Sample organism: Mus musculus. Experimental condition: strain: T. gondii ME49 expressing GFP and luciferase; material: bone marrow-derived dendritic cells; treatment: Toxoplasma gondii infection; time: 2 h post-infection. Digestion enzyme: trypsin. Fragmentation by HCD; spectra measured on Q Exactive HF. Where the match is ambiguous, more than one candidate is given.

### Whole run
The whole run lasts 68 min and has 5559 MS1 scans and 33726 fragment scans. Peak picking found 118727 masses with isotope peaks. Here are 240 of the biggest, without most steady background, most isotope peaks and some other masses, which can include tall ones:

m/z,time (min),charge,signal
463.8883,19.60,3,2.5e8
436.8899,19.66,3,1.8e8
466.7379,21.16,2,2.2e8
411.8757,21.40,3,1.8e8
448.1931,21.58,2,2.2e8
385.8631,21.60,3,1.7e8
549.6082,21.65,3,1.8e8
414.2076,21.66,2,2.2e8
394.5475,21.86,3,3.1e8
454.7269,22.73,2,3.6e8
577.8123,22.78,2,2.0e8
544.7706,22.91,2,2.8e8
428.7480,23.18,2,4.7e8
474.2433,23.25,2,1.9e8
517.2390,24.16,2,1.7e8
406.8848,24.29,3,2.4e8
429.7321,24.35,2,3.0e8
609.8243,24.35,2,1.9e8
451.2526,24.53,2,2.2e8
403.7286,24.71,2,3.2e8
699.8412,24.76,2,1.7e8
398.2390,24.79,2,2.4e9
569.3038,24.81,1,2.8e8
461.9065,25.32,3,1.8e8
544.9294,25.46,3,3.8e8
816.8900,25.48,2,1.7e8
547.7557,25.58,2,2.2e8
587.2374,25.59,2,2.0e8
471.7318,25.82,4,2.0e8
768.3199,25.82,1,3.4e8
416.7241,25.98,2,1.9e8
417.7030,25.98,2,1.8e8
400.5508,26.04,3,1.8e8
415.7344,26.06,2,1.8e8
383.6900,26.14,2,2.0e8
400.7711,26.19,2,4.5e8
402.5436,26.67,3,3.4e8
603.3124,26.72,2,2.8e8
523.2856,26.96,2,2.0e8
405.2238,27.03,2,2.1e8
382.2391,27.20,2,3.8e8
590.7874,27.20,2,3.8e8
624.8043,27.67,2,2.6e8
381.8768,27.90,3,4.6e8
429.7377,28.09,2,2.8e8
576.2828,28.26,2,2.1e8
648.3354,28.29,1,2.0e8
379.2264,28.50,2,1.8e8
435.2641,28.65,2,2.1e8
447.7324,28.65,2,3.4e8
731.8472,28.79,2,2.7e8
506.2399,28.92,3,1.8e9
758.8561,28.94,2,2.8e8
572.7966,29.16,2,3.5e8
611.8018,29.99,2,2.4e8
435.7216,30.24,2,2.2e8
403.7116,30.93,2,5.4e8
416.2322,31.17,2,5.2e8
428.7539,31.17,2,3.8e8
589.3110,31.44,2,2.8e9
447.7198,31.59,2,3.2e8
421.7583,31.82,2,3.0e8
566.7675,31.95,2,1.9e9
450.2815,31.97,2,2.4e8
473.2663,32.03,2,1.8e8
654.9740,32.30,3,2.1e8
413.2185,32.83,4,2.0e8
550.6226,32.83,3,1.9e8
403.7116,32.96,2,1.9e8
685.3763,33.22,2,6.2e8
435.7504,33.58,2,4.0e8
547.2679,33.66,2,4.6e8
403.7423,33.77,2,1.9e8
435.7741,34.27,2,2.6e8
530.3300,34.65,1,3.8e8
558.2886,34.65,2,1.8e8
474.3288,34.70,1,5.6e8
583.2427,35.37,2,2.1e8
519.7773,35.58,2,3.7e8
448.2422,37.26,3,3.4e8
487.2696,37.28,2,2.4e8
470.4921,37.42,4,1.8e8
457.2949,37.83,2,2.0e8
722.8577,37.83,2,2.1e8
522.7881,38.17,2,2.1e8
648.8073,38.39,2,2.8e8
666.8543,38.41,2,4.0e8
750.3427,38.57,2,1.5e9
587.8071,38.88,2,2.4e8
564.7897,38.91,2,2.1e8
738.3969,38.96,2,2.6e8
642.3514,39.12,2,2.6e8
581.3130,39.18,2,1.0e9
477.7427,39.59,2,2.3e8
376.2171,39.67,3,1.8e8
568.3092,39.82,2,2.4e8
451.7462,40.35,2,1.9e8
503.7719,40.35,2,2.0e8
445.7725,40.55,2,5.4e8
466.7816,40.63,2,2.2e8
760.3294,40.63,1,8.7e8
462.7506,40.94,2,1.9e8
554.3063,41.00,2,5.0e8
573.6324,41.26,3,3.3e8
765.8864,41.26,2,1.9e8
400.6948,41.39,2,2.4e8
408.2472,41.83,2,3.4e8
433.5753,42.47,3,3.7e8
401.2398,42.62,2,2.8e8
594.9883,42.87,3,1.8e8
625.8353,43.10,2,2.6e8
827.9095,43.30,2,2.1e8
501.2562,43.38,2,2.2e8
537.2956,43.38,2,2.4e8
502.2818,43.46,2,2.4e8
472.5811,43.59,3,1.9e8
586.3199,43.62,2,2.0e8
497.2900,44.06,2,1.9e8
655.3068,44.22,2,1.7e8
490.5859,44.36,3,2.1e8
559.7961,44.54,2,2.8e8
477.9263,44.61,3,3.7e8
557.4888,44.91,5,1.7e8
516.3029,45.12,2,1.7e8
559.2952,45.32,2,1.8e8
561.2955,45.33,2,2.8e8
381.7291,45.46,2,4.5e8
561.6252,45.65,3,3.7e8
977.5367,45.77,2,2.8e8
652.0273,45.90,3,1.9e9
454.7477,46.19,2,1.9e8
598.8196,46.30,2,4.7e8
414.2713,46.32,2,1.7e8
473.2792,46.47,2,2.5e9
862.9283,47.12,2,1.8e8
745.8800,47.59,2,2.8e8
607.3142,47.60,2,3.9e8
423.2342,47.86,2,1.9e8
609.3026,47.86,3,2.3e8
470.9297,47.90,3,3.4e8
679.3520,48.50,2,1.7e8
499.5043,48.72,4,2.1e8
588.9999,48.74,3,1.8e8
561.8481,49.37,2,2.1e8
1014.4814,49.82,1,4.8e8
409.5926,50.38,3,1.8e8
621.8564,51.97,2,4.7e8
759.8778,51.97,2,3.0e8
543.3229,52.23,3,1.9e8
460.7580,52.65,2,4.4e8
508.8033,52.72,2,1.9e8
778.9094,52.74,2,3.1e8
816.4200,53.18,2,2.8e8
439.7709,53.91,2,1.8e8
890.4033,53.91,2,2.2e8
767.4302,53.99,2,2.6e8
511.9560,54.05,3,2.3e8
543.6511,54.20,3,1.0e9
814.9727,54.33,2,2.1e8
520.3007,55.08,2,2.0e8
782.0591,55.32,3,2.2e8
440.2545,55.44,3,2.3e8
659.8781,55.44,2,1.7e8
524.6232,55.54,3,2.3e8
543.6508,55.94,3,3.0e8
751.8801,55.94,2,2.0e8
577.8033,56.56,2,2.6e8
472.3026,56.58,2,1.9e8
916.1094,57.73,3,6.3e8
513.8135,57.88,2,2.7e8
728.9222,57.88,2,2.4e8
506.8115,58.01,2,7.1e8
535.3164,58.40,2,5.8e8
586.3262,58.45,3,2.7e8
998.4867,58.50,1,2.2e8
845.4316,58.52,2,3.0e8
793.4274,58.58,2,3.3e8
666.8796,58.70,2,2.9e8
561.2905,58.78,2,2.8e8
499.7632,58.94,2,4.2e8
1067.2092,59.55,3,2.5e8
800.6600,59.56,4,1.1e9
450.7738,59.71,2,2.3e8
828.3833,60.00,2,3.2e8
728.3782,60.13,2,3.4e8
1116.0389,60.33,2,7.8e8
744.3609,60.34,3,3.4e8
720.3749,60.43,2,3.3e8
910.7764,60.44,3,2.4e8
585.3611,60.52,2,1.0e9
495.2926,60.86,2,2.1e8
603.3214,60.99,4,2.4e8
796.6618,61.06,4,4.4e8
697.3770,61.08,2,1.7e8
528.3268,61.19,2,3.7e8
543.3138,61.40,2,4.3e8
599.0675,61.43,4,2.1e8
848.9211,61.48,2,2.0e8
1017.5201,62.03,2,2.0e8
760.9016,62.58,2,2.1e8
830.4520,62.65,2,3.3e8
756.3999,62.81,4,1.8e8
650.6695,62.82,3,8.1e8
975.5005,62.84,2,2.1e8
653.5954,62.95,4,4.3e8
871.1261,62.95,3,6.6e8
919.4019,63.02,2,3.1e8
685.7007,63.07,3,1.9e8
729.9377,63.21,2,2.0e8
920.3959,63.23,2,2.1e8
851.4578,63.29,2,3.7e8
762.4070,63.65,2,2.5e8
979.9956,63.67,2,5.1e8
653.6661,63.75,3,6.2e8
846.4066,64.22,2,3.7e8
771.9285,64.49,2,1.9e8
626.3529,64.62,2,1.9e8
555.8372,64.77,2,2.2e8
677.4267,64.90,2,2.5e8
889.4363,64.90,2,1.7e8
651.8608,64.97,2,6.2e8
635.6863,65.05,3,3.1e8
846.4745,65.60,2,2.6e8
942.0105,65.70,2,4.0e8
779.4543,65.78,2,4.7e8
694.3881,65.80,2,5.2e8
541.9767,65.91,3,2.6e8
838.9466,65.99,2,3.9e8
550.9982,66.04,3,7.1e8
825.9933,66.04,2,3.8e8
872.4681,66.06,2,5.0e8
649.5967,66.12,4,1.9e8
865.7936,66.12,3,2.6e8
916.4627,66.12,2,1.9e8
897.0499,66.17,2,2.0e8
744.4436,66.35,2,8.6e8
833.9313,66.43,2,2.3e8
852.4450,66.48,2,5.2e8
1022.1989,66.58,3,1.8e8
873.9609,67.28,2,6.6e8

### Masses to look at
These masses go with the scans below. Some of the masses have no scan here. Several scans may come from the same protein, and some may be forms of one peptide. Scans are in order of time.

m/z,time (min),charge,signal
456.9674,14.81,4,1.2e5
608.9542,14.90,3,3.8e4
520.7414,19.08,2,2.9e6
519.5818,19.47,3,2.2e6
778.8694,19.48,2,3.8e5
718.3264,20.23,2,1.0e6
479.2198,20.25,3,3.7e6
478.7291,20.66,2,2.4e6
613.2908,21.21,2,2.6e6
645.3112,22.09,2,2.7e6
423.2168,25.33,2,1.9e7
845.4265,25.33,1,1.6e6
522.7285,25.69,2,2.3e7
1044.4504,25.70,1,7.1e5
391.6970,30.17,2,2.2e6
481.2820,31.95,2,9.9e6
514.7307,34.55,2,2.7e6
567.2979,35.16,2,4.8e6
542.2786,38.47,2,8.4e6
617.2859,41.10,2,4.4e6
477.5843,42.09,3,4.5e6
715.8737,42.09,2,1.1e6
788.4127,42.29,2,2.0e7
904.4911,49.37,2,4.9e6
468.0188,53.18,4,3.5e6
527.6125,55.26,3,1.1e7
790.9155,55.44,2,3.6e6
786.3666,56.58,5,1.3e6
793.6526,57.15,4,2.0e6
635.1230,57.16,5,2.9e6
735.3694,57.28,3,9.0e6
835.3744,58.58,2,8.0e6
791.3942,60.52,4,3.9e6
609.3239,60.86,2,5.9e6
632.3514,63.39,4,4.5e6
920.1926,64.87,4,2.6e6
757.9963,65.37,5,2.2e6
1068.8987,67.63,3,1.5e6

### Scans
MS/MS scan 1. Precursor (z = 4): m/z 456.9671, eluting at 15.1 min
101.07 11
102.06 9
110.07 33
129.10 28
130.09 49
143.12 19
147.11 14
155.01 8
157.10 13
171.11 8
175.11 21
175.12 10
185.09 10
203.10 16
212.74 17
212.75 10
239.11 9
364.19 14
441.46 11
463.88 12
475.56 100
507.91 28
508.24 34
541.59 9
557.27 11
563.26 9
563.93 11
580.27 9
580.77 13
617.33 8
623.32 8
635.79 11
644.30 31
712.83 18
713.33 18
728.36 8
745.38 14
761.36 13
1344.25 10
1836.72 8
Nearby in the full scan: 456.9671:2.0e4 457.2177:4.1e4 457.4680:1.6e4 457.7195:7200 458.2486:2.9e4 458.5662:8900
Best candidate: TTTPHQETENERPER, 90%
Protein: Midasin (Mdn1, A2ANY6)
Annotated peaks:
175.12,y1
580.27,y9^2
644.30,y10^2
541.59,y13^3
203.10,b2
712.83,b12^2
475.56,b12^3
761.36,b13^2
507.91,b13^3
635.79,y10-NH3^2
185.09,b2-H2O
175.11,a2
101.07,imm Q
102.06,imm E
110.07,imm H
508.24,b13^3 13C
580.77,y9^2 13C
713.33,b12^2 13C

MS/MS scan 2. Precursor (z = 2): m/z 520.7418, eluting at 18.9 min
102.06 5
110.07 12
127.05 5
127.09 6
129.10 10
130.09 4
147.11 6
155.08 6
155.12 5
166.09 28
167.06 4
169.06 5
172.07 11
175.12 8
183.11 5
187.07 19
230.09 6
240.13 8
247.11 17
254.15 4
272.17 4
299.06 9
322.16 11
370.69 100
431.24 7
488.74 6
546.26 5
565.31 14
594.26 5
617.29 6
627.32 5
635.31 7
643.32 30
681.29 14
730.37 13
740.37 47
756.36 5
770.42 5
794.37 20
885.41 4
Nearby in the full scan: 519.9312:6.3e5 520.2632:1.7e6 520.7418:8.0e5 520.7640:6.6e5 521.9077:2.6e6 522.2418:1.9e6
Best candidate: VM[Oxidation]LSGM[Oxidation]GEGK, 90%
Protein: Gasdermin-D (Gsdmd, Q9D8T2)
Annotated peaks:
147.11,y1
594.26,y6
681.29,y7
794.37,y8
247.11,b2
129.10,y1-H2O
130.09,y1-NH3
617.29,y7-CH4SO
730.37,y8-CH4SO
183.11,b2-CH4SO
488.74,precursor-CH4SO^2
102.06,imm E

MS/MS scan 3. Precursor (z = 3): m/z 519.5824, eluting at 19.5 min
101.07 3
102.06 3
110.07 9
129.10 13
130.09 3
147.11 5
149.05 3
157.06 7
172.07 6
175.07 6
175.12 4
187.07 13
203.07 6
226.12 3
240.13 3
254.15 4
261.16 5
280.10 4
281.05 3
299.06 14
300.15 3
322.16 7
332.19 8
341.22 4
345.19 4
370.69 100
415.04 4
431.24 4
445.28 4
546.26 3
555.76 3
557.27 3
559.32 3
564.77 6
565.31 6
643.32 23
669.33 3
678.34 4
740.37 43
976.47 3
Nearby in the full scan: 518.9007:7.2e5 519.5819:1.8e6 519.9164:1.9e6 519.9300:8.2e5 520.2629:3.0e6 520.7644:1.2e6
Best candidate: SDQLHSSNENLANK, 99%
Protein: Thyroid hormone receptor interactor 11 (Trip11, B2RY51)
Annotated peaks:
147.11,y1
261.16,y2
332.19,y3
445.28,y4
559.32,y5
976.47,y9
557.27,y10^2
203.07,b2
129.10,y1-H2O
130.09,y1-NH3
669.33,y12-NH3^2
175.07,a2
101.07,imm Q
102.06,imm E
110.07,imm H

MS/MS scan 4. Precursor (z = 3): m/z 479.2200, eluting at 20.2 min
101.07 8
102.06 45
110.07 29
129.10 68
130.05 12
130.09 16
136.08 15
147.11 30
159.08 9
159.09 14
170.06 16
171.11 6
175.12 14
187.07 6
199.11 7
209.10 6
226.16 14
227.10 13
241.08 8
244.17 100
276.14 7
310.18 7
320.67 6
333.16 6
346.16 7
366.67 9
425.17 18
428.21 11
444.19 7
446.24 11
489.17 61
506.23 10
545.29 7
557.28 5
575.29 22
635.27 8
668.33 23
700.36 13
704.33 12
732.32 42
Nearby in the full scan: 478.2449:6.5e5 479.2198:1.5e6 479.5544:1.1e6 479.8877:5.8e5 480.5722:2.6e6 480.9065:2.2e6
Best candidate: M[Oxidation]KGLEEPEM[Oxidation]DPK, 99%
Protein: Heterogeneous nuclear ribonucleoprotein U-like protein 2 (Hnrnpul2, Q00PI9)
Annotated peaks:
147.11,y1
244.17,y2
506.23,y4
635.27,y5
732.32,y6
366.67,y6^2
276.14,b2
333.16,b3
446.24,b4
575.29,b5
704.33,b6
129.10,y1-H2O
130.09,y1-NH3
226.16,y2-H2O
668.33,y6-CH4SO
557.28,b5-H2O
489.17,internal PEM[Oxidation]D
102.06,imm E

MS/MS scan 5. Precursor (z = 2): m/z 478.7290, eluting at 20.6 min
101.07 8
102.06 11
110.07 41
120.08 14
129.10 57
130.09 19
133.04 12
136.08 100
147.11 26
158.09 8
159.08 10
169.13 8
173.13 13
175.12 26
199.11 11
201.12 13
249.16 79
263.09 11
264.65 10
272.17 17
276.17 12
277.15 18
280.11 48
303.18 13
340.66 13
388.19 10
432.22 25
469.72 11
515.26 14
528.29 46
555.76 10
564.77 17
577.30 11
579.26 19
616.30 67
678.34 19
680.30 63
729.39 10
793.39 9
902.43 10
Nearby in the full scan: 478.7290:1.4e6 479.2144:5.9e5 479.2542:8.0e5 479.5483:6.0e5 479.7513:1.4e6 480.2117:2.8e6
Best candidate: YLTM[Oxidation]EAGR, 99%
Protein: Leucine-rich repeat and calponin homology domain-containing protein 4 (Lrch4, Q921G6)
Annotated peaks:
175.12,y1
303.18,y3
432.22,y4
579.26,y5
680.30,y6
340.66,y6^2
793.39,y7
277.15,b2
158.09,y1-NH3
515.26,y5-CH4SO
616.30,y6-CH4SO
729.39,y7-CH4SO
388.19,y7-H2O^2
249.16,a2
469.72,precursor-H2O^2
102.06,imm E
136.08,imm Y

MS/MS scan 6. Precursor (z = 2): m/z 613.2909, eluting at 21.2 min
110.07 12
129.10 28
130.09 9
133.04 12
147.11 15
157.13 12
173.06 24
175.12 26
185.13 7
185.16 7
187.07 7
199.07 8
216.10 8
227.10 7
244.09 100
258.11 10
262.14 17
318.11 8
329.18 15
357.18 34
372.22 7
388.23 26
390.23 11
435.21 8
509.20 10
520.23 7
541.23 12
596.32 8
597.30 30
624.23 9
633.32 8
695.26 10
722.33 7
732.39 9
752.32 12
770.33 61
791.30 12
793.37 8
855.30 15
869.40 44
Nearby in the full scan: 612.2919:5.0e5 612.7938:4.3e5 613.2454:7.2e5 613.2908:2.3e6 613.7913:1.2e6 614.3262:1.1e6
Best candidate: DGAIVGTAC[Trioxidation]KDK, 90%
Protein: Coronin-7 (Coro7, Q9D2V7)
Annotated peaks:
147.11,y1
262.14,y2
390.23,y3
541.23,y4
770.33,y7
869.40,y8
435.21,y8^2
173.06,b2
244.09,b3
357.18,b4
129.10,y1-H2O
130.09,y1-NH3
372.22,y3-H2O
752.32,y7-H2O
216.10,a3
329.18,a4
157.13,internal AI-CO
185.13,internal AI

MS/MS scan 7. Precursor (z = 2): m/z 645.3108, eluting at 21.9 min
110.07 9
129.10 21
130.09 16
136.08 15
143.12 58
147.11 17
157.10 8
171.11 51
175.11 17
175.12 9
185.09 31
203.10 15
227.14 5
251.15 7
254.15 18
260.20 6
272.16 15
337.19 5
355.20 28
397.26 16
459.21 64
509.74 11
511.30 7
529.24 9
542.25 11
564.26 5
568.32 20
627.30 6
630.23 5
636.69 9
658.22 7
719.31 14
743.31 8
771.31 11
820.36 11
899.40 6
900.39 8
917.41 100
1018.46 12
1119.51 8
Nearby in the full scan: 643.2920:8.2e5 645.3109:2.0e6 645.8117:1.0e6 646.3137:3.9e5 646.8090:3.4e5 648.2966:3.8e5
Best candidate: AVTTPTC[Trioxidation]GNHIK, 90%
Protein: Coronin-7 (Coro7, Q9D2V7)
Annotated peaks:
147.11,y1
260.20,y2
397.26,y3
511.30,y4
568.32,y5
719.31,y6
820.36,y7
917.41,y8
459.21,y8^2
1018.46,y9
509.74,y9^2
1119.51,y10
171.11,b2
272.16,b3
129.10,y1-H2O
130.09,y1-NH3
899.40,y8-H2O
900.39,y8-NH3
254.15,b3-H2O
355.20,b4-H2O
143.12,a2
175.11,internal TT-CO
185.09,internal TT-H2O
203.10,internal TT
251.15,internal HI
658.22,internal PTC[Trioxidation]GNH
110.07,imm H

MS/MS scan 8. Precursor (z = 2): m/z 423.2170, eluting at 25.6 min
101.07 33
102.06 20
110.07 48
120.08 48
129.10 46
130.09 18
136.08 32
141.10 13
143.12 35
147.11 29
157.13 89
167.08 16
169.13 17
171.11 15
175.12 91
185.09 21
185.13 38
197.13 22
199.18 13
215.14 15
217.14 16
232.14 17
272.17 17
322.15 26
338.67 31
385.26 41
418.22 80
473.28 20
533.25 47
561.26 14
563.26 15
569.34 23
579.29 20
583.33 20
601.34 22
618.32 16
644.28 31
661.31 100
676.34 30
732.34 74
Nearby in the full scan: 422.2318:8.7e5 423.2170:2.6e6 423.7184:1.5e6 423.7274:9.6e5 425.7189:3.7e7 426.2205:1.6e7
Best candidate: LAQDGWR, 99%
Protein: Alpha-N-acetylgalactosaminidase (Naga, Q9QWR8)
Annotated peaks:
175.12,y1
418.22,y3
533.25,y4
661.31,y5
732.34,y6
185.13,b2
644.28,y5-NH3
322.15,y5-H2O^2
157.13,a2
101.07,imm Q

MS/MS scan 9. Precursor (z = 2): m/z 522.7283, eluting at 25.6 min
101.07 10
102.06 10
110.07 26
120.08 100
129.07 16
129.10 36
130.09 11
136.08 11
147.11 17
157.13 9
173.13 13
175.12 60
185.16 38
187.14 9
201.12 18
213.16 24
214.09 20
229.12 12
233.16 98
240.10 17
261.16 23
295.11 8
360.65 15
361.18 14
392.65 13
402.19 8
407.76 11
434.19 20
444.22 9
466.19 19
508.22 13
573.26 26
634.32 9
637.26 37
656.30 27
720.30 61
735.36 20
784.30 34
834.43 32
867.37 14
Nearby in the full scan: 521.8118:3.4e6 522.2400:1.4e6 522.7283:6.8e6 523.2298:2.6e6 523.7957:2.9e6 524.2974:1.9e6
Best candidate: LFM[Oxidation]EM[Oxidation]ADR, 99%
Protein: Alpha-N-acetylgalactosaminidase (Naga, Q9QWR8)
Annotated peaks:
175.12,y1
361.18,y3
508.22,y4
637.26,y5
784.30,y6
392.65,y6^2
466.19,y7^2
261.16,b2
444.22,y4-CH4SO
573.26,y5-CH4SO
720.30,y6-CH4SO
360.65,y6-CH4SO^2
867.37,y7-CH4SO
434.19,y7-CH4SO^2
233.16,a2
295.11,internal FM[Oxidation]
102.06,imm E
120.08,imm F

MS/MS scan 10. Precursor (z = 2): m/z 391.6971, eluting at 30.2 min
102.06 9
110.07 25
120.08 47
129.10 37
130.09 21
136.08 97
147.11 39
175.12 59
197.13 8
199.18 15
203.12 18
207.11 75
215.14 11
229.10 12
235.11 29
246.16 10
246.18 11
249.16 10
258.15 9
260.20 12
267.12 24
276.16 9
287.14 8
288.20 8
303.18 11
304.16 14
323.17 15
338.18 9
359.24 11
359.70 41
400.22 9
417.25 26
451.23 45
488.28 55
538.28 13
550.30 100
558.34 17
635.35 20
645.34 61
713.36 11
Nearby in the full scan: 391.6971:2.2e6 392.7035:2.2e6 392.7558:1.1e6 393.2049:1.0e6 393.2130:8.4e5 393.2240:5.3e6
Best candidate: M[Oxidation]FAAAQK, 99%
Protein: Midasin (Mdn1, A2ANY6)
Annotated peaks:
147.11,y1
417.25,y4
488.28,y5
635.35,y6
129.10,y1-H2O
130.09,y1-NH3
258.15,y2-NH3
400.22,y4-NH3
267.12,a2
359.70,precursor-CH4SO^2
120.08,imm F

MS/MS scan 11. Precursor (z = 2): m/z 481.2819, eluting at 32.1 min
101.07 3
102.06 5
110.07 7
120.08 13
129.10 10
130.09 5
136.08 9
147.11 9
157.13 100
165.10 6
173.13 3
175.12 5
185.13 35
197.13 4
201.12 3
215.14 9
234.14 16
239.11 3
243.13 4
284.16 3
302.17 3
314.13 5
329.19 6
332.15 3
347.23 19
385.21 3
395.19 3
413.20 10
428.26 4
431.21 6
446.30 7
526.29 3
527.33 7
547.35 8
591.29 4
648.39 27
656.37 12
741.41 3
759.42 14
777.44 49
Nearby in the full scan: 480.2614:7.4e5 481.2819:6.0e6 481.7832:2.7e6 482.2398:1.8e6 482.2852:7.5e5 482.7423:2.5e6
Best candidate: ALETTVLSK, 99%
Protein: Gasdermin-D (Gsdmd, Q9D8T2)
Annotated peaks:
147.11,y1
234.14,y2
347.23,y3
446.30,y4
547.35,y5
648.39,y6
777.44,y7
185.13,b2
129.10,y1-H2O
130.09,y1-NH3
215.14,y4-NH3^2
759.42,y7-H2O
157.13,a2
173.13,internal TV-CO
201.12,internal TV
243.13,internal LE
284.16,internal TTV-H2O
302.17,internal TTV
314.13,internal ETT-H2O
332.15,internal ETT
431.21,internal ETTV
102.06,imm E

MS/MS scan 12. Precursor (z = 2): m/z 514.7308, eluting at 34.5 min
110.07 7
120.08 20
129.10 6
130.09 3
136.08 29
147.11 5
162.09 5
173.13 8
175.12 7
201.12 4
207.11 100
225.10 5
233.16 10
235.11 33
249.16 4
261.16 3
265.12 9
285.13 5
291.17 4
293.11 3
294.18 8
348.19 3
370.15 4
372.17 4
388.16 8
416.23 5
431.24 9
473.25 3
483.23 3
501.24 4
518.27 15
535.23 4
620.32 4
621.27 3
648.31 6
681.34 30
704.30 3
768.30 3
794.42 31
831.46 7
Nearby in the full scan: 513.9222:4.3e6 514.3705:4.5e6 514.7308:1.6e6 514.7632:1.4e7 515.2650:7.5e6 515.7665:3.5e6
Compared with scan 9, the neutral mass is about 15.99 Da lighter. Recurring here: that scan's b2 and y1. Shifted by that mass: scan 9's y5 to 621.27, y6 to 768.30.
Best candidate: LFM[Oxidation]EMADR, 85% / anything else, 15%
Protein: Alpha-N-acetylgalactosaminidase (Naga, Q9QWR8)
Annotated peaks:
175.12,y1
621.27,y5
768.30,y6
261.16,b2
704.30,y6-CH4SO
233.16,a2
120.08,imm F

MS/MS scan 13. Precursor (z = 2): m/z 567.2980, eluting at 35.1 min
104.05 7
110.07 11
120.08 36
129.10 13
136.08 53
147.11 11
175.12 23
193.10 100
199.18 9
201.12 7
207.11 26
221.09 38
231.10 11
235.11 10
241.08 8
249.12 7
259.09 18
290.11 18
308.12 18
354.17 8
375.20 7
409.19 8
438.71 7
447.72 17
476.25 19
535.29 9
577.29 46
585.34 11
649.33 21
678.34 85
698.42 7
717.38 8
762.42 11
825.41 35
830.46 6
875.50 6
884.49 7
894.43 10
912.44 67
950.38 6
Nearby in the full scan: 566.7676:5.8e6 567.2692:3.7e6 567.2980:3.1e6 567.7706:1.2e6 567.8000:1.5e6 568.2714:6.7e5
Best candidate: EELLNAM[Oxidation]VAK, 90%
Protein: Coronin-7 (Coro7, Q9D2V7)
Annotated peaks:
147.11,y1
535.29,y5
649.33,y6
762.42,y7
875.50,y8
259.09,b2
129.10,y1-H2O
201.12,y2-NH3
585.34,y6-CH4SO
698.42,y7-CH4SO
241.08,b2-H2O
354.17,b3-H2O
231.10,a2
104.05,imm M
Apparently also in the isolation window: GYSFTTTAER (2+), giving y1 175.12, b2 221.09, b3 308.12, y3 375.20, y4 476.25, y5 577.29, y6 678.34, y7 825.41, y8 912.44

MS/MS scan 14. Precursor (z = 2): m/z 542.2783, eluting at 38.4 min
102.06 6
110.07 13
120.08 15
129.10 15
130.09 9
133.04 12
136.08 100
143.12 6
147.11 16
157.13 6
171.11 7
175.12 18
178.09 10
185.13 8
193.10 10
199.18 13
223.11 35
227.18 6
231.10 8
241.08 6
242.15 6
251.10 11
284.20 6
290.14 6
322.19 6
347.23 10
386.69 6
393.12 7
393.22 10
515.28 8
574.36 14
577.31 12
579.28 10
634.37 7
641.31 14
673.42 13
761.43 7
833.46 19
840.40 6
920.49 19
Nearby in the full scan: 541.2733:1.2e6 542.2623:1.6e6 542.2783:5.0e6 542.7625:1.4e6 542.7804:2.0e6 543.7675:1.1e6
Best candidate: YSC[Carbamidomethyl]VNLSIK, 99%
Protein: Gasdermin-D (Gsdmd, Q9D8T2)
Annotated peaks:
147.11,y1
347.23,y3
574.36,y5
673.42,y6
833.46,y7
920.49,y8
251.10,b2
129.10,y1-H2O
130.09,y1-NH3
393.12,b3-H2O
223.11,a2
133.04,imm C(cam)
136.08,imm Y

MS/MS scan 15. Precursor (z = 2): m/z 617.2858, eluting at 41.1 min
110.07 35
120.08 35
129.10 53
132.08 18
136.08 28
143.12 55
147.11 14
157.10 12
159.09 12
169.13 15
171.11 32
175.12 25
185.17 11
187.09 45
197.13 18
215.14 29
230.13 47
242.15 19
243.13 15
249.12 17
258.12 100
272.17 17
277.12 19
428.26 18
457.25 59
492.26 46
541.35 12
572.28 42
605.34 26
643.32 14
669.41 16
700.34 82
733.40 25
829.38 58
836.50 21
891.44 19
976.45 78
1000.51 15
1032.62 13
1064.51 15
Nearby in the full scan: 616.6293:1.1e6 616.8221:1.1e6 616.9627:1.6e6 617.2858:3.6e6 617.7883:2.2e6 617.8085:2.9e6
Best candidate: AWFEGAN[Deamidated]GQPR, 99%
Protein: Coronin-7 (Coro7, Q9D2V7)
Annotated peaks:
175.12,y1
272.17,y2
457.25,y4
572.28,y5
643.32,y6
700.34,y7
829.38,y8
976.45,y9
258.12,b2
230.13,a2
249.12,internal FE-CO
277.12,internal FE
120.08,imm F
159.09,imm W

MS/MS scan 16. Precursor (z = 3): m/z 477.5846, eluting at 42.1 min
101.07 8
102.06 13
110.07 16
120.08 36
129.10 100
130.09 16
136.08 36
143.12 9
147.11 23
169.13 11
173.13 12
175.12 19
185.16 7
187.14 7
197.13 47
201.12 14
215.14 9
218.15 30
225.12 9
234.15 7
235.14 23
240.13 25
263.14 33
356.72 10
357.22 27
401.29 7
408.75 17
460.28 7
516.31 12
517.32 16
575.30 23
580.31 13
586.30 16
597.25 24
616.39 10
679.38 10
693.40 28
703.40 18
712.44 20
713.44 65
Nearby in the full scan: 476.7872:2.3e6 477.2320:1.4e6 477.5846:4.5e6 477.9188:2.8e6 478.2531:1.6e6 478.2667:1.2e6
Best candidate: QLEEDIKDLEAK, 99%
Protein: Phosphatidylinositol-3,5-bisphosphate 3-phosphatase MTMR6 (Mtmr6, Q8VE11)
Annotated peaks:
147.11,y1
218.15,y2
460.28,y4
575.30,y5
703.40,y6
408.75,y7^2
129.10,y1-H2O
130.09,y1-NH3
201.12,y2-NH3
586.30,y10-H2O^2
225.12,b2-NH3
597.25,b5-H2O
101.07,a1
102.06,imm E

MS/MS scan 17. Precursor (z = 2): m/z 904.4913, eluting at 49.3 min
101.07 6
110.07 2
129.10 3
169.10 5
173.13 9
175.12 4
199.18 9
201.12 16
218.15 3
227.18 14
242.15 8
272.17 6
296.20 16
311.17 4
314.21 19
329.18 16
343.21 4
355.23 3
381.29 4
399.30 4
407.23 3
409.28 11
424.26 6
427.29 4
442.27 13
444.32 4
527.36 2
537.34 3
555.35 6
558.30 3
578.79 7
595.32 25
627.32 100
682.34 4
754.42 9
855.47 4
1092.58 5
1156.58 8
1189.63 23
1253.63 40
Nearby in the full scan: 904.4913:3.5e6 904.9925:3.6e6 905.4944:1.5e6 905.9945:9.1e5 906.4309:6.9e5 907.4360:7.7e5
Best candidate: LLSLQPPGM[Oxidation]TPVSQAPR, 99%
Protein: Coronin-7 (Coro7, Q9D2V7)
Annotated peaks:
175.12,y1
272.17,y2
343.21,y3
558.30,y5
754.42,y7
855.47,y8
1156.58,y11
578.79,y11^2
1253.63,y12
627.32,y12^2
227.18,b2
314.21,b3
427.29,b4
555.35,b5
1092.58,y11-CH4SO
1189.63,y12-CH4SO
595.32,y12-CH4SO^2
682.34,y13-H2O^2
296.20,b3-H2O
409.28,b4-H2O
537.34,b5-H2O
199.18,a2
399.30,a4
527.36,a5
169.10,internal AP
173.13,internal LS-CO
201.12,internal LS
242.15,internal LQ
311.17,internal SLQ-H2O
329.18,internal SLQ
442.27,internal LSLQ
101.07,imm Q

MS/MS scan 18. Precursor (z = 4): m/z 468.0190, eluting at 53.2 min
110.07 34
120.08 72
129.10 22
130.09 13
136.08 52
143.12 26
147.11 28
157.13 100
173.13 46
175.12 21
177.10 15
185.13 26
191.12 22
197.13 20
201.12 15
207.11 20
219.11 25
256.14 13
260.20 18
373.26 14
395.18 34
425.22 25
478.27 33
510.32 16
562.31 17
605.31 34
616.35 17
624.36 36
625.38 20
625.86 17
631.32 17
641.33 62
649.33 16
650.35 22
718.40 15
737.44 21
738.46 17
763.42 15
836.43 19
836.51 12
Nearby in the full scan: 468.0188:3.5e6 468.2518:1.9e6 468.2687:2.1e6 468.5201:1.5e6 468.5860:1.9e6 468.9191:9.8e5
Best candidate: AIPSLHGPLM[Oxidation]VLNHVVR, 99%
Protein: Ran GTPase-activating protein 1 (Rangap1, P46061)
Annotated peaks:
175.12,y1
373.26,y3
510.32,y4
624.36,y5
737.44,y6
836.51,y7
625.86,y11^2
562.31,y15^3
185.13,b2
157.13,a2
110.07,imm H

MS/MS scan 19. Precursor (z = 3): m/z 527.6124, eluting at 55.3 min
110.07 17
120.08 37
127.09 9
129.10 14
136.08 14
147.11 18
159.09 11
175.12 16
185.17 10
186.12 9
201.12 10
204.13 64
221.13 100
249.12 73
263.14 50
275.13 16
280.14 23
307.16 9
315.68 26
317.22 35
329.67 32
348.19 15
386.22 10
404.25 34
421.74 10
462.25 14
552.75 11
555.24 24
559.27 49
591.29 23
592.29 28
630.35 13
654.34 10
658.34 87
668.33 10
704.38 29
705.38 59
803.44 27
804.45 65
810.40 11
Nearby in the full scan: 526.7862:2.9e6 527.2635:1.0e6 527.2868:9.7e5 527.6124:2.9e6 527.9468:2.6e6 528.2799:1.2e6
Best candidate: HHGLNVLAALC[Trioxidation]SIGK, 90%
Protein: Gasdermin-D (Gsdmd, Q9D8T2)
Annotated peaks:
147.11,y1
204.13,y2
317.22,y3
404.25,y4
555.24,y5
668.33,y6
810.40,y8
462.25,y9^2
275.13,b2
559.27,b5
280.14,b5^2
658.34,b6
329.67,b6^2
386.22,b7^2
421.74,b8^2
129.10,y1-H2O
186.12,y2-H2O
630.35,a6
201.12,internal SI
110.07,imm H

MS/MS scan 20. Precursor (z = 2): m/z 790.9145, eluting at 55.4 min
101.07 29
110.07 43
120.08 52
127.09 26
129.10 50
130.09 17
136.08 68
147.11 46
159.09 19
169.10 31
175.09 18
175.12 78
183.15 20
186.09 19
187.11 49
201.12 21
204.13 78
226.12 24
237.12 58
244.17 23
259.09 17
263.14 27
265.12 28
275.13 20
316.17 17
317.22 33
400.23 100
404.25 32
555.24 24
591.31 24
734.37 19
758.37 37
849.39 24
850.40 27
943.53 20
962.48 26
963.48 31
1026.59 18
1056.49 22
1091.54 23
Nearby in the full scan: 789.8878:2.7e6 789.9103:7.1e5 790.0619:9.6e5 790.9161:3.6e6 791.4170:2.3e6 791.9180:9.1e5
Best candidate: HHGLNVLAALC[Trioxidation]SIGK, 40% / anything else, 60%
Protein: Gasdermin-D (Gsdmd, Q9D8T2), if the peptide is right
Annotated peaks:
147.11,y1
204.13,y2
317.22,y3
404.25,y4
555.24,y5
275.13,b2
1026.59,b10
129.10,y1-H2O
130.09,y1-NH3
187.11,y2-NH3
110.07,imm H

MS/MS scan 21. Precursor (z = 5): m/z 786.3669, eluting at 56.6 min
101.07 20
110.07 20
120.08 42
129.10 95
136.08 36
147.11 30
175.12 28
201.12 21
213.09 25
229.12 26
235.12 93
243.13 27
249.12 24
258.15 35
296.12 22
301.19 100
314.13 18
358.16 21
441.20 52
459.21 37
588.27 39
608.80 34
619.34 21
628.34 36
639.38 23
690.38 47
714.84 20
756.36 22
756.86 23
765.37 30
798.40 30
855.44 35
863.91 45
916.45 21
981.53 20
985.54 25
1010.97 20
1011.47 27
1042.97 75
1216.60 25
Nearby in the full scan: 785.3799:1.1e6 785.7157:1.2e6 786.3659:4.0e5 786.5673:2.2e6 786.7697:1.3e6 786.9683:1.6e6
Best candidate: KAVEFHEDLFPDTAGSVPASDAHM[Oxidation]WWAGDNQQVQK, 60% / anything else, 40%
Protein: Coronin-7 (Coro7, Q9D2V7), if the peptide is right
Annotated peaks:
147.11,y1
916.45,y8
1042.97,y18^2
1216.60,b10
608.80,b10^2
714.84,b12^2
765.37,b13^2
129.10,y1-H2O
258.15,y2-NH3
1010.97,y18-CH4SO^2
756.36,b13-H2O^2
863.91,b16-H2O^2
296.12,internal PDT-H2O
314.13,internal PDT
358.16,internal EDL
101.07,imm Q
110.07,imm H
120.08,imm F
756.86,b13-H2O^2 13C
1011.47,y18-CH4SO^2 13C

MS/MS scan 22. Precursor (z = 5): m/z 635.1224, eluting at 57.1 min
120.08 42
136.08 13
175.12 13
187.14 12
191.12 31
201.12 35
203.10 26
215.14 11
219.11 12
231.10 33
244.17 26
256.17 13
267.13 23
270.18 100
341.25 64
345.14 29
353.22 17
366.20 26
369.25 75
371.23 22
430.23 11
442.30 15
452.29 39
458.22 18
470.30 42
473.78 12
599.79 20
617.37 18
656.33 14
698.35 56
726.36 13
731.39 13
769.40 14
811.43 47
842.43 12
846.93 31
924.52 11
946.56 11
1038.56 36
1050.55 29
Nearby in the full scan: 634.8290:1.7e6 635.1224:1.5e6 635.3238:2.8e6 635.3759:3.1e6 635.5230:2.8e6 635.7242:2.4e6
Best candidate: SSC[Carbamidomethyl]SLIAFNSDRPGVLGVISLEGHEENKR, 60% / anything else, 40%
Protein: Coronin-7 (Coro7, Q9D2V7), if the peptide is right
Annotated peaks:
175.12,y1
599.79,y10^2
656.33,y11^2
731.39,y20^3
769.40,y21^3
120.08,imm F
Apparently also in the isolation window: TENLLGSYFPK (2+), giving b2 231.10, y2 244.17, b3 345.14, b4 458.22, y6 698.35, y7 811.43, y8 924.52, y9 1038.56

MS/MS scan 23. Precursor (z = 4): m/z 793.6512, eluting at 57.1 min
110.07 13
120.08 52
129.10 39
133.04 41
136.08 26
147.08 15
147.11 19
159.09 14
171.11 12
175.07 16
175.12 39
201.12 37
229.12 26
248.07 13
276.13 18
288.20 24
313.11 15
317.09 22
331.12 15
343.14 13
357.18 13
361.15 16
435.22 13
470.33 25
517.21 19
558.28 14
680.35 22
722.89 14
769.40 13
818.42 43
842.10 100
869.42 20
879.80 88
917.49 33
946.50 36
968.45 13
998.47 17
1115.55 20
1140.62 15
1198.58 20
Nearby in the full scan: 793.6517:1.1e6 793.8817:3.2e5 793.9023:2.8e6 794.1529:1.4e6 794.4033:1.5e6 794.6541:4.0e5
Best candidate: SSC[Carbamidomethyl]SLIAFNSDRPGVLGVISLEGHEENKR, 90%
Protein: Coronin-7 (Coro7, Q9D2V7)
Annotated peaks:
175.12,y1
869.42,y7
435.22,y7^2
998.47,y8
1198.58,y10
917.49,y17^2
769.40,y21^3
818.42,y22^3
842.10,y23^3
879.80,y24^3
946.50,y26^3
175.07,b2
317.09,b3-H2O
517.21,b5-H2O
147.08,a2
171.11,internal LG
201.12,internal SL
248.07,internal SC[Carbamidomethyl]
343.14,internal C[Carbamidomethyl]SL-H2O
361.15,internal C[Carbamidomethyl]SL
110.07,imm H
120.08,imm F
133.04,imm C(cam)

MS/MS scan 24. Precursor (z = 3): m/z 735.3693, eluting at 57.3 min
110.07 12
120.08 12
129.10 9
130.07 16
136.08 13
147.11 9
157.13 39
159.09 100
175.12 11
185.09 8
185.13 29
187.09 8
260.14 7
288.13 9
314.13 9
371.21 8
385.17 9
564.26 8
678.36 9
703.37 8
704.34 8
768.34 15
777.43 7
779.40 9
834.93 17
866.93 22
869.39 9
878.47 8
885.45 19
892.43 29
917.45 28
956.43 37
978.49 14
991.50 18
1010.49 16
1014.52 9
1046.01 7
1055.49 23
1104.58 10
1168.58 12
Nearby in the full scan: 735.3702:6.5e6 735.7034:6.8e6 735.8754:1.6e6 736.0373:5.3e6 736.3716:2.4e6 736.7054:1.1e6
Best candidate: LAWTGIQEHLVSTGFNQM[Oxidation]R, 99%
Protein: Coronin-7 (Coro7, Q9D2V7)
Annotated peaks:
175.12,y1
564.26,y4
768.34,y6
869.39,y7
956.43,y8
1055.49,y9
1168.58,y10
866.93,y15^2
917.45,y16^2
1010.49,y17^2
1046.01,y18^2
185.13,b2
371.21,b3
704.34,y6-CH4SO
892.43,y8-CH4SO
991.50,y9-CH4SO
1104.58,y10-CH4SO
834.93,y15-CH4SO^2
885.45,y16-CH4SO^2
978.49,y17-CH4SO^2
157.13,a2
260.14,internal WT-CO
288.13,internal WT
110.07,imm H
120.08,imm F
159.09,imm W

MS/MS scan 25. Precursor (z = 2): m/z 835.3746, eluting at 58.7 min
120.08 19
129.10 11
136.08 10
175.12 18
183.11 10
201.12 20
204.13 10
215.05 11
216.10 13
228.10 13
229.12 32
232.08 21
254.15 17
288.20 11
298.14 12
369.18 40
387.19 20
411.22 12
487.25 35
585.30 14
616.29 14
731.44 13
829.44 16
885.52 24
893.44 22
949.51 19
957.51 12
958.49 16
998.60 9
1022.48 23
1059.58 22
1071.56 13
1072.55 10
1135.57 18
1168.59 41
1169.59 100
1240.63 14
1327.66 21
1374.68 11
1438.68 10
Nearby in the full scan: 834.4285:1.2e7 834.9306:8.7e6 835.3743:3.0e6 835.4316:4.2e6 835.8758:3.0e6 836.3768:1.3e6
Best candidate: AC[Carbamidomethyl]SSELESLEM[Oxidation]ELR, 90%
Protein: Gasdermin-D (Gsdmd, Q9D8T2)
Annotated peaks:
175.12,y1
288.20,y2
893.44,y7
1022.48,y8
1135.57,y9
1438.68,y12
232.08,b2
829.44,y7-CH4SO
958.49,y8-CH4SO
1071.56,y9-CH4SO
1374.68,y12-CH4SO

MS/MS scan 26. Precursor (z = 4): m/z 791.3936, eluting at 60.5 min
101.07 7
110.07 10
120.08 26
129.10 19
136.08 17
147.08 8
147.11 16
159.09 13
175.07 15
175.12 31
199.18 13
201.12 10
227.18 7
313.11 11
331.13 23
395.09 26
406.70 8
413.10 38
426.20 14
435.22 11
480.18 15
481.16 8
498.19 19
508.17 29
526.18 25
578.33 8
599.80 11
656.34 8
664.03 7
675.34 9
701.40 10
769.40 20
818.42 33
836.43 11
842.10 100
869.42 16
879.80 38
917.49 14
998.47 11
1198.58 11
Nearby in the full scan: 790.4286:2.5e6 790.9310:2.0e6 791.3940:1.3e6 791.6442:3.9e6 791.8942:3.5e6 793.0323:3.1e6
Relative to scan 23, this peptide measures about 9.03 Da lighter. The peaks in common include that scan's y7^2, y8, y10, y17^2, y21^3, y22^3, y23^3 and y24^3.
Best candidate: SSC[Trioxidation]SLIAFNSDRPGVLGVISLEGHEENKR, 85% / anything else, 15%
Protein: Coronin-7 (Coro7, Q9D2V7)
Annotated peaks:
175.12,y1
675.34,y5
406.70,y6^2
869.42,y7
435.22,y7^2
998.47,y8
1198.58,y10
599.80,y10^2
656.34,y11^2
917.49,y17^2
664.03,y18^3
769.40,y21^3
818.42,y22^3
842.10,y23^3
879.80,y24^3
175.07,b2
413.10,b4
526.18,b5
395.09,b4-H2O
508.17,b5-H2O
147.08,a2
498.19,a5
199.18,internal LI-CO
201.12,internal SL
227.18,internal LI
110.07,imm H
120.08,imm F

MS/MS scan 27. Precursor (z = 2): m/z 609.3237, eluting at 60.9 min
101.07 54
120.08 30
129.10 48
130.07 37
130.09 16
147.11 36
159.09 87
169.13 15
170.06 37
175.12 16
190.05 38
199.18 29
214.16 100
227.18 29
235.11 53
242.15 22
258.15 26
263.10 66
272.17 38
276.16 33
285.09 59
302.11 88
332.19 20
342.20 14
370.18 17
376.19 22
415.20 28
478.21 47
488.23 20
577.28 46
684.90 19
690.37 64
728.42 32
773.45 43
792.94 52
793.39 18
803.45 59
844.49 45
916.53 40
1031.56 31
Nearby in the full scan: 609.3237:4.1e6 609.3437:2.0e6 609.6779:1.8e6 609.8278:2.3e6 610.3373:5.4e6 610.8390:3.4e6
Best candidate: WDILLVSDEK, 99%
Protein: Gasdermin-D (Gsdmd, Q9D8T2)
Annotated peaks:
147.11,y1
276.16,y2
478.21,y4
577.28,y5
690.37,y6
803.45,y7
916.53,y8
1031.56,y9
302.11,b2
415.20,b3
129.10,y1-H2O
130.09,y1-NH3
258.15,y2-H2O
342.20,internal DIL
159.09,imm W

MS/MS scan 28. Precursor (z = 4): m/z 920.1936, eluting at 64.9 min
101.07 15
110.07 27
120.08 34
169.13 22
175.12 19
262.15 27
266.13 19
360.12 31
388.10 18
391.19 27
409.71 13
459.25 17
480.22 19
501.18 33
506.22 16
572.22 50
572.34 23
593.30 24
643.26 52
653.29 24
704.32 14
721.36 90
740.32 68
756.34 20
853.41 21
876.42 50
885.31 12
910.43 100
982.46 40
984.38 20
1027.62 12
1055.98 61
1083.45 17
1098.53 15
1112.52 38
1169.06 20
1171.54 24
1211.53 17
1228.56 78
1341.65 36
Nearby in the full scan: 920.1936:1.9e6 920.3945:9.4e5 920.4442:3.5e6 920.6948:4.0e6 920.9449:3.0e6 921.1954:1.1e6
Best candidate: HQDVLQPVAGPGHWNDPDM[Oxidation]LLIGNFGLSFDESR, 99%
Protein: Alpha-N-acetylgalactosaminidase (Naga, Q9QWR8)
Annotated peaks:
175.12,y1
262.15,y2
391.19,y3
506.22,y4
653.29,y5
740.32,y6
853.41,y7
910.43,y8
1171.54,y10
1228.56,y11
1341.65,y12
266.13,b2
480.22,b4
593.30,b5
721.36,b6
409.71,b7^2
459.25,b8^2
876.42,b16^2
982.46,b18^2
1055.98,b19^2
704.32,b19^3
1112.52,b20^2
1169.06,b21^2
1211.53,y11-NH3
360.12,internal PDM[Oxidation]
101.07,imm Q
110.07,imm H
120.08,imm F

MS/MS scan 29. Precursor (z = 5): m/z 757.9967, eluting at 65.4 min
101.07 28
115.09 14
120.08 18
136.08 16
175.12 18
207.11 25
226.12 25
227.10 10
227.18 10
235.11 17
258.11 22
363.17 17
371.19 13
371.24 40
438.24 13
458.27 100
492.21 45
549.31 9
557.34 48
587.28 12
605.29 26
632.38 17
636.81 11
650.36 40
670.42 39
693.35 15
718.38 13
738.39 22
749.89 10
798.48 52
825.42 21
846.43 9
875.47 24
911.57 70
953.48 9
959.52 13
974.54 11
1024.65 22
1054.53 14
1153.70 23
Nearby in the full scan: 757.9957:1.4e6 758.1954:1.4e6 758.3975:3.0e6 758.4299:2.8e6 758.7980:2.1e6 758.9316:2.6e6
Best candidate: ALHNLTPQVPEYIAM[Oxidation]HVFPALLLM[Oxidation]TQSPDLHTR, 90%
Protein: Tubulin-specific chaperone D (Tbcd, Q8BYA0)
Annotated peaks:
175.12,y1
738.39,y6
825.42,y7
953.48,y8
1054.53,y9
549.31,b5
650.36,b6
875.47,b8
438.24,b8^2
974.54,b9
693.35,b18^3
846.43,y15-NH3^2
101.07,imm Q
120.08,imm F
136.08,imm Y

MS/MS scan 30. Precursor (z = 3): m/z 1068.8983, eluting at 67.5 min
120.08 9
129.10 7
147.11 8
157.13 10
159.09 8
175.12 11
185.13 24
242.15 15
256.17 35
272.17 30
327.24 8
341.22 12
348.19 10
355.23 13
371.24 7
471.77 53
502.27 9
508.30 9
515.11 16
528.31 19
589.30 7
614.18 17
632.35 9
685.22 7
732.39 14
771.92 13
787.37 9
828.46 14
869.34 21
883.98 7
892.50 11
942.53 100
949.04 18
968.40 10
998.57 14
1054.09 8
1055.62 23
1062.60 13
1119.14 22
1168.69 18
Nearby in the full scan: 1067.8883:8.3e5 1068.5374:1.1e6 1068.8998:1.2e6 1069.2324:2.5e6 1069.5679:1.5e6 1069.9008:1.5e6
Best candidate: ALAVM[Oxidation]SC[Trioxidation]EVLQVLQLSDTAIIPISHHVPR, 85% / anything else, 15%
Protein: Coronin-7 (Coro7, Q9D2V7)
Annotated peaks:
175.12,y1
272.17,y2
371.24,y3
508.30,y4
732.39,y6
942.53,y8
471.77,y8^2
1055.62,y9
528.31,y9^2
771.92,y14^2
828.46,y15^2
892.50,y16^2
949.04,y17^2
998.57,y18^2
1062.60,y19^2
1119.14,y20^2
185.13,b2
256.17,b3
355.23,b4
502.27,b5
589.30,b6
869.34,b8
968.40,b9
883.98,y16-NH3^2
1054.09,y19-NH3^2
157.13,a2
327.24,a4
242.15,internal LQ
341.22,internal VLQ
515.11,internal M[Oxidation]SC[Trioxidation]E

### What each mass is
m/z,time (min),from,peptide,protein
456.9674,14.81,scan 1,TTTPHQETENERPER,Mdn1
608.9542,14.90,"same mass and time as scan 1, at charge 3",TTTPHQETENERPER,Mdn1
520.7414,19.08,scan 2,VM[Oxidation]LSGM[Oxidation]GEGK,Gsdmd
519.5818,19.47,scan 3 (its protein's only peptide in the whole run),SDQLHSSNENLANK,Trip11 (rests on one peptide)
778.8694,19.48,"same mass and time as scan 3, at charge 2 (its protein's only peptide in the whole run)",SDQLHSSNENLANK,Trip11 (rests on one peptide)
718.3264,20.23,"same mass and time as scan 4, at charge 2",M[Oxidation]KGLEEPEM[Oxidation]DPK,Hnrnpul2
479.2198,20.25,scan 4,M[Oxidation]KGLEEPEM[Oxidation]DPK,Hnrnpul2
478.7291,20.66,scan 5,YLTM[Oxidation]EAGR,Lrch4
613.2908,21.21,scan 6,DGAIVGTAC[Trioxidation]KDK,Coro7
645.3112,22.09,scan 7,AVTTPTC[Trioxidation]GNHIK,Coro7
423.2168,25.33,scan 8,LAQDGWR,Naga
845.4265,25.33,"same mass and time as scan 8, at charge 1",LAQDGWR,Naga
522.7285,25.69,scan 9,LFM[Oxidation]EM[Oxidation]ADR,Naga
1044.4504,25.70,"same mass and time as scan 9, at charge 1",LFM[Oxidation]EM[Oxidation]ADR,Naga
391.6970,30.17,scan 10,M[Oxidation]FAAAQK,Mdn1
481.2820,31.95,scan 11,ALETTVLSK,Gsdmd
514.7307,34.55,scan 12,LFM[Oxidation]EMADR,Naga
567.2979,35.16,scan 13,EELLNAM[Oxidation]VAK,Coro7
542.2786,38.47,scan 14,YSC[Carbamidomethyl]VNLSIK,Gsdmd
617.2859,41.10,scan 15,AWFEGAN[Deamidated]GQPR,Coro7
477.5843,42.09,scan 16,QLEEDIKDLEAK,Mtmr6
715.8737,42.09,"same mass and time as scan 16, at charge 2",QLEEDIKDLEAK,Mtmr6
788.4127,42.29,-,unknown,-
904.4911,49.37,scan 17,LLSLQPPGM[Oxidation]TPVSQAPR,Coro7
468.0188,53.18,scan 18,AIPSLHGPLM[Oxidation]VLNHVVR,Rangap1
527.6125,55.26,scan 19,HHGLNVLAALC[Trioxidation]SIGK,Gsdmd
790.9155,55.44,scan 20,HHGLNVLAALC[Trioxidation]SIGK (only a guess),"Gsdmd, if the peptide is right"
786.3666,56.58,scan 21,KAVEFHEDLFPDTAGSVPASDAHM[Oxidation]WWAGDNQQVQK (uncertain),"Coro7, if the peptide is right"
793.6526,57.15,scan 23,SSC[Carbamidomethyl]SLIAFNSDRPGVLGVISLEGHEENKR,Coro7
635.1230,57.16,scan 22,SSC[Carbamidomethyl]SLIAFNSDRPGVLGVISLEGHEENKR (uncertain),"Coro7, if the peptide is right"
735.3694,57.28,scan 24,LAWTGIQEHLVSTGFNQM[Oxidation]R,Coro7
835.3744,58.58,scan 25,AC[Carbamidomethyl]SSELESLEM[Oxidation]ELR,Gsdmd
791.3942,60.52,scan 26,SSC[Trioxidation]SLIAFNSDRPGVLGVISLEGHEENKR,Coro7
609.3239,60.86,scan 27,WDILLVSDEK,Gsdmd
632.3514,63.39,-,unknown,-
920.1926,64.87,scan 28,HQDVLQPVAGPGHWNDPDM[Oxidation]LLIGNFGLSFDESR,Naga
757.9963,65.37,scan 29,ALHNLTPQVPEYIAM[Oxidation]HVFPALLLM[Oxidation]TQSPDLHTR,Tbcd
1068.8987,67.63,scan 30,ALAVM[Oxidation]SC[Trioxidation]EVLQVLQLSDTAIIPISHHVPR,Coro7

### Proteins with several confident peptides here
- Scans 1 and 10: 2 peptides of Midasin (Mdn1, A2ANY6). These scans cover residues 5235-5249 and 5466-5472 of its 5589 residues.
- Scans 2, 11, 14, 19, 25 and 27: 6 peptides of Gasdermin-D (Gsdmd, Q9D8T2). These scans cover residues 55-63, 95-104, 228-237, 255-269, 298-311 and 395-403 of its 487 residues. Scan 20 may belong here too.
- Scans 6, 7, 13, 15, 17, 23, 24, 26 and 30: 8 peptides of Coronin-7 (Coro7, Q9D2V7). These scans cover residues 28-68, 179-190, 218-236, 319-347, 840-867 and 891-900 of its 922 residues. Scans 21 and 22 may belong here too.
- Scans 8, 9, 12 and 28: 3 peptides of Alpha-N-acetylgalactosaminidase (Naga, Q9QWR8). These scans cover residues 54-68 and 235-267 of its 415 residues.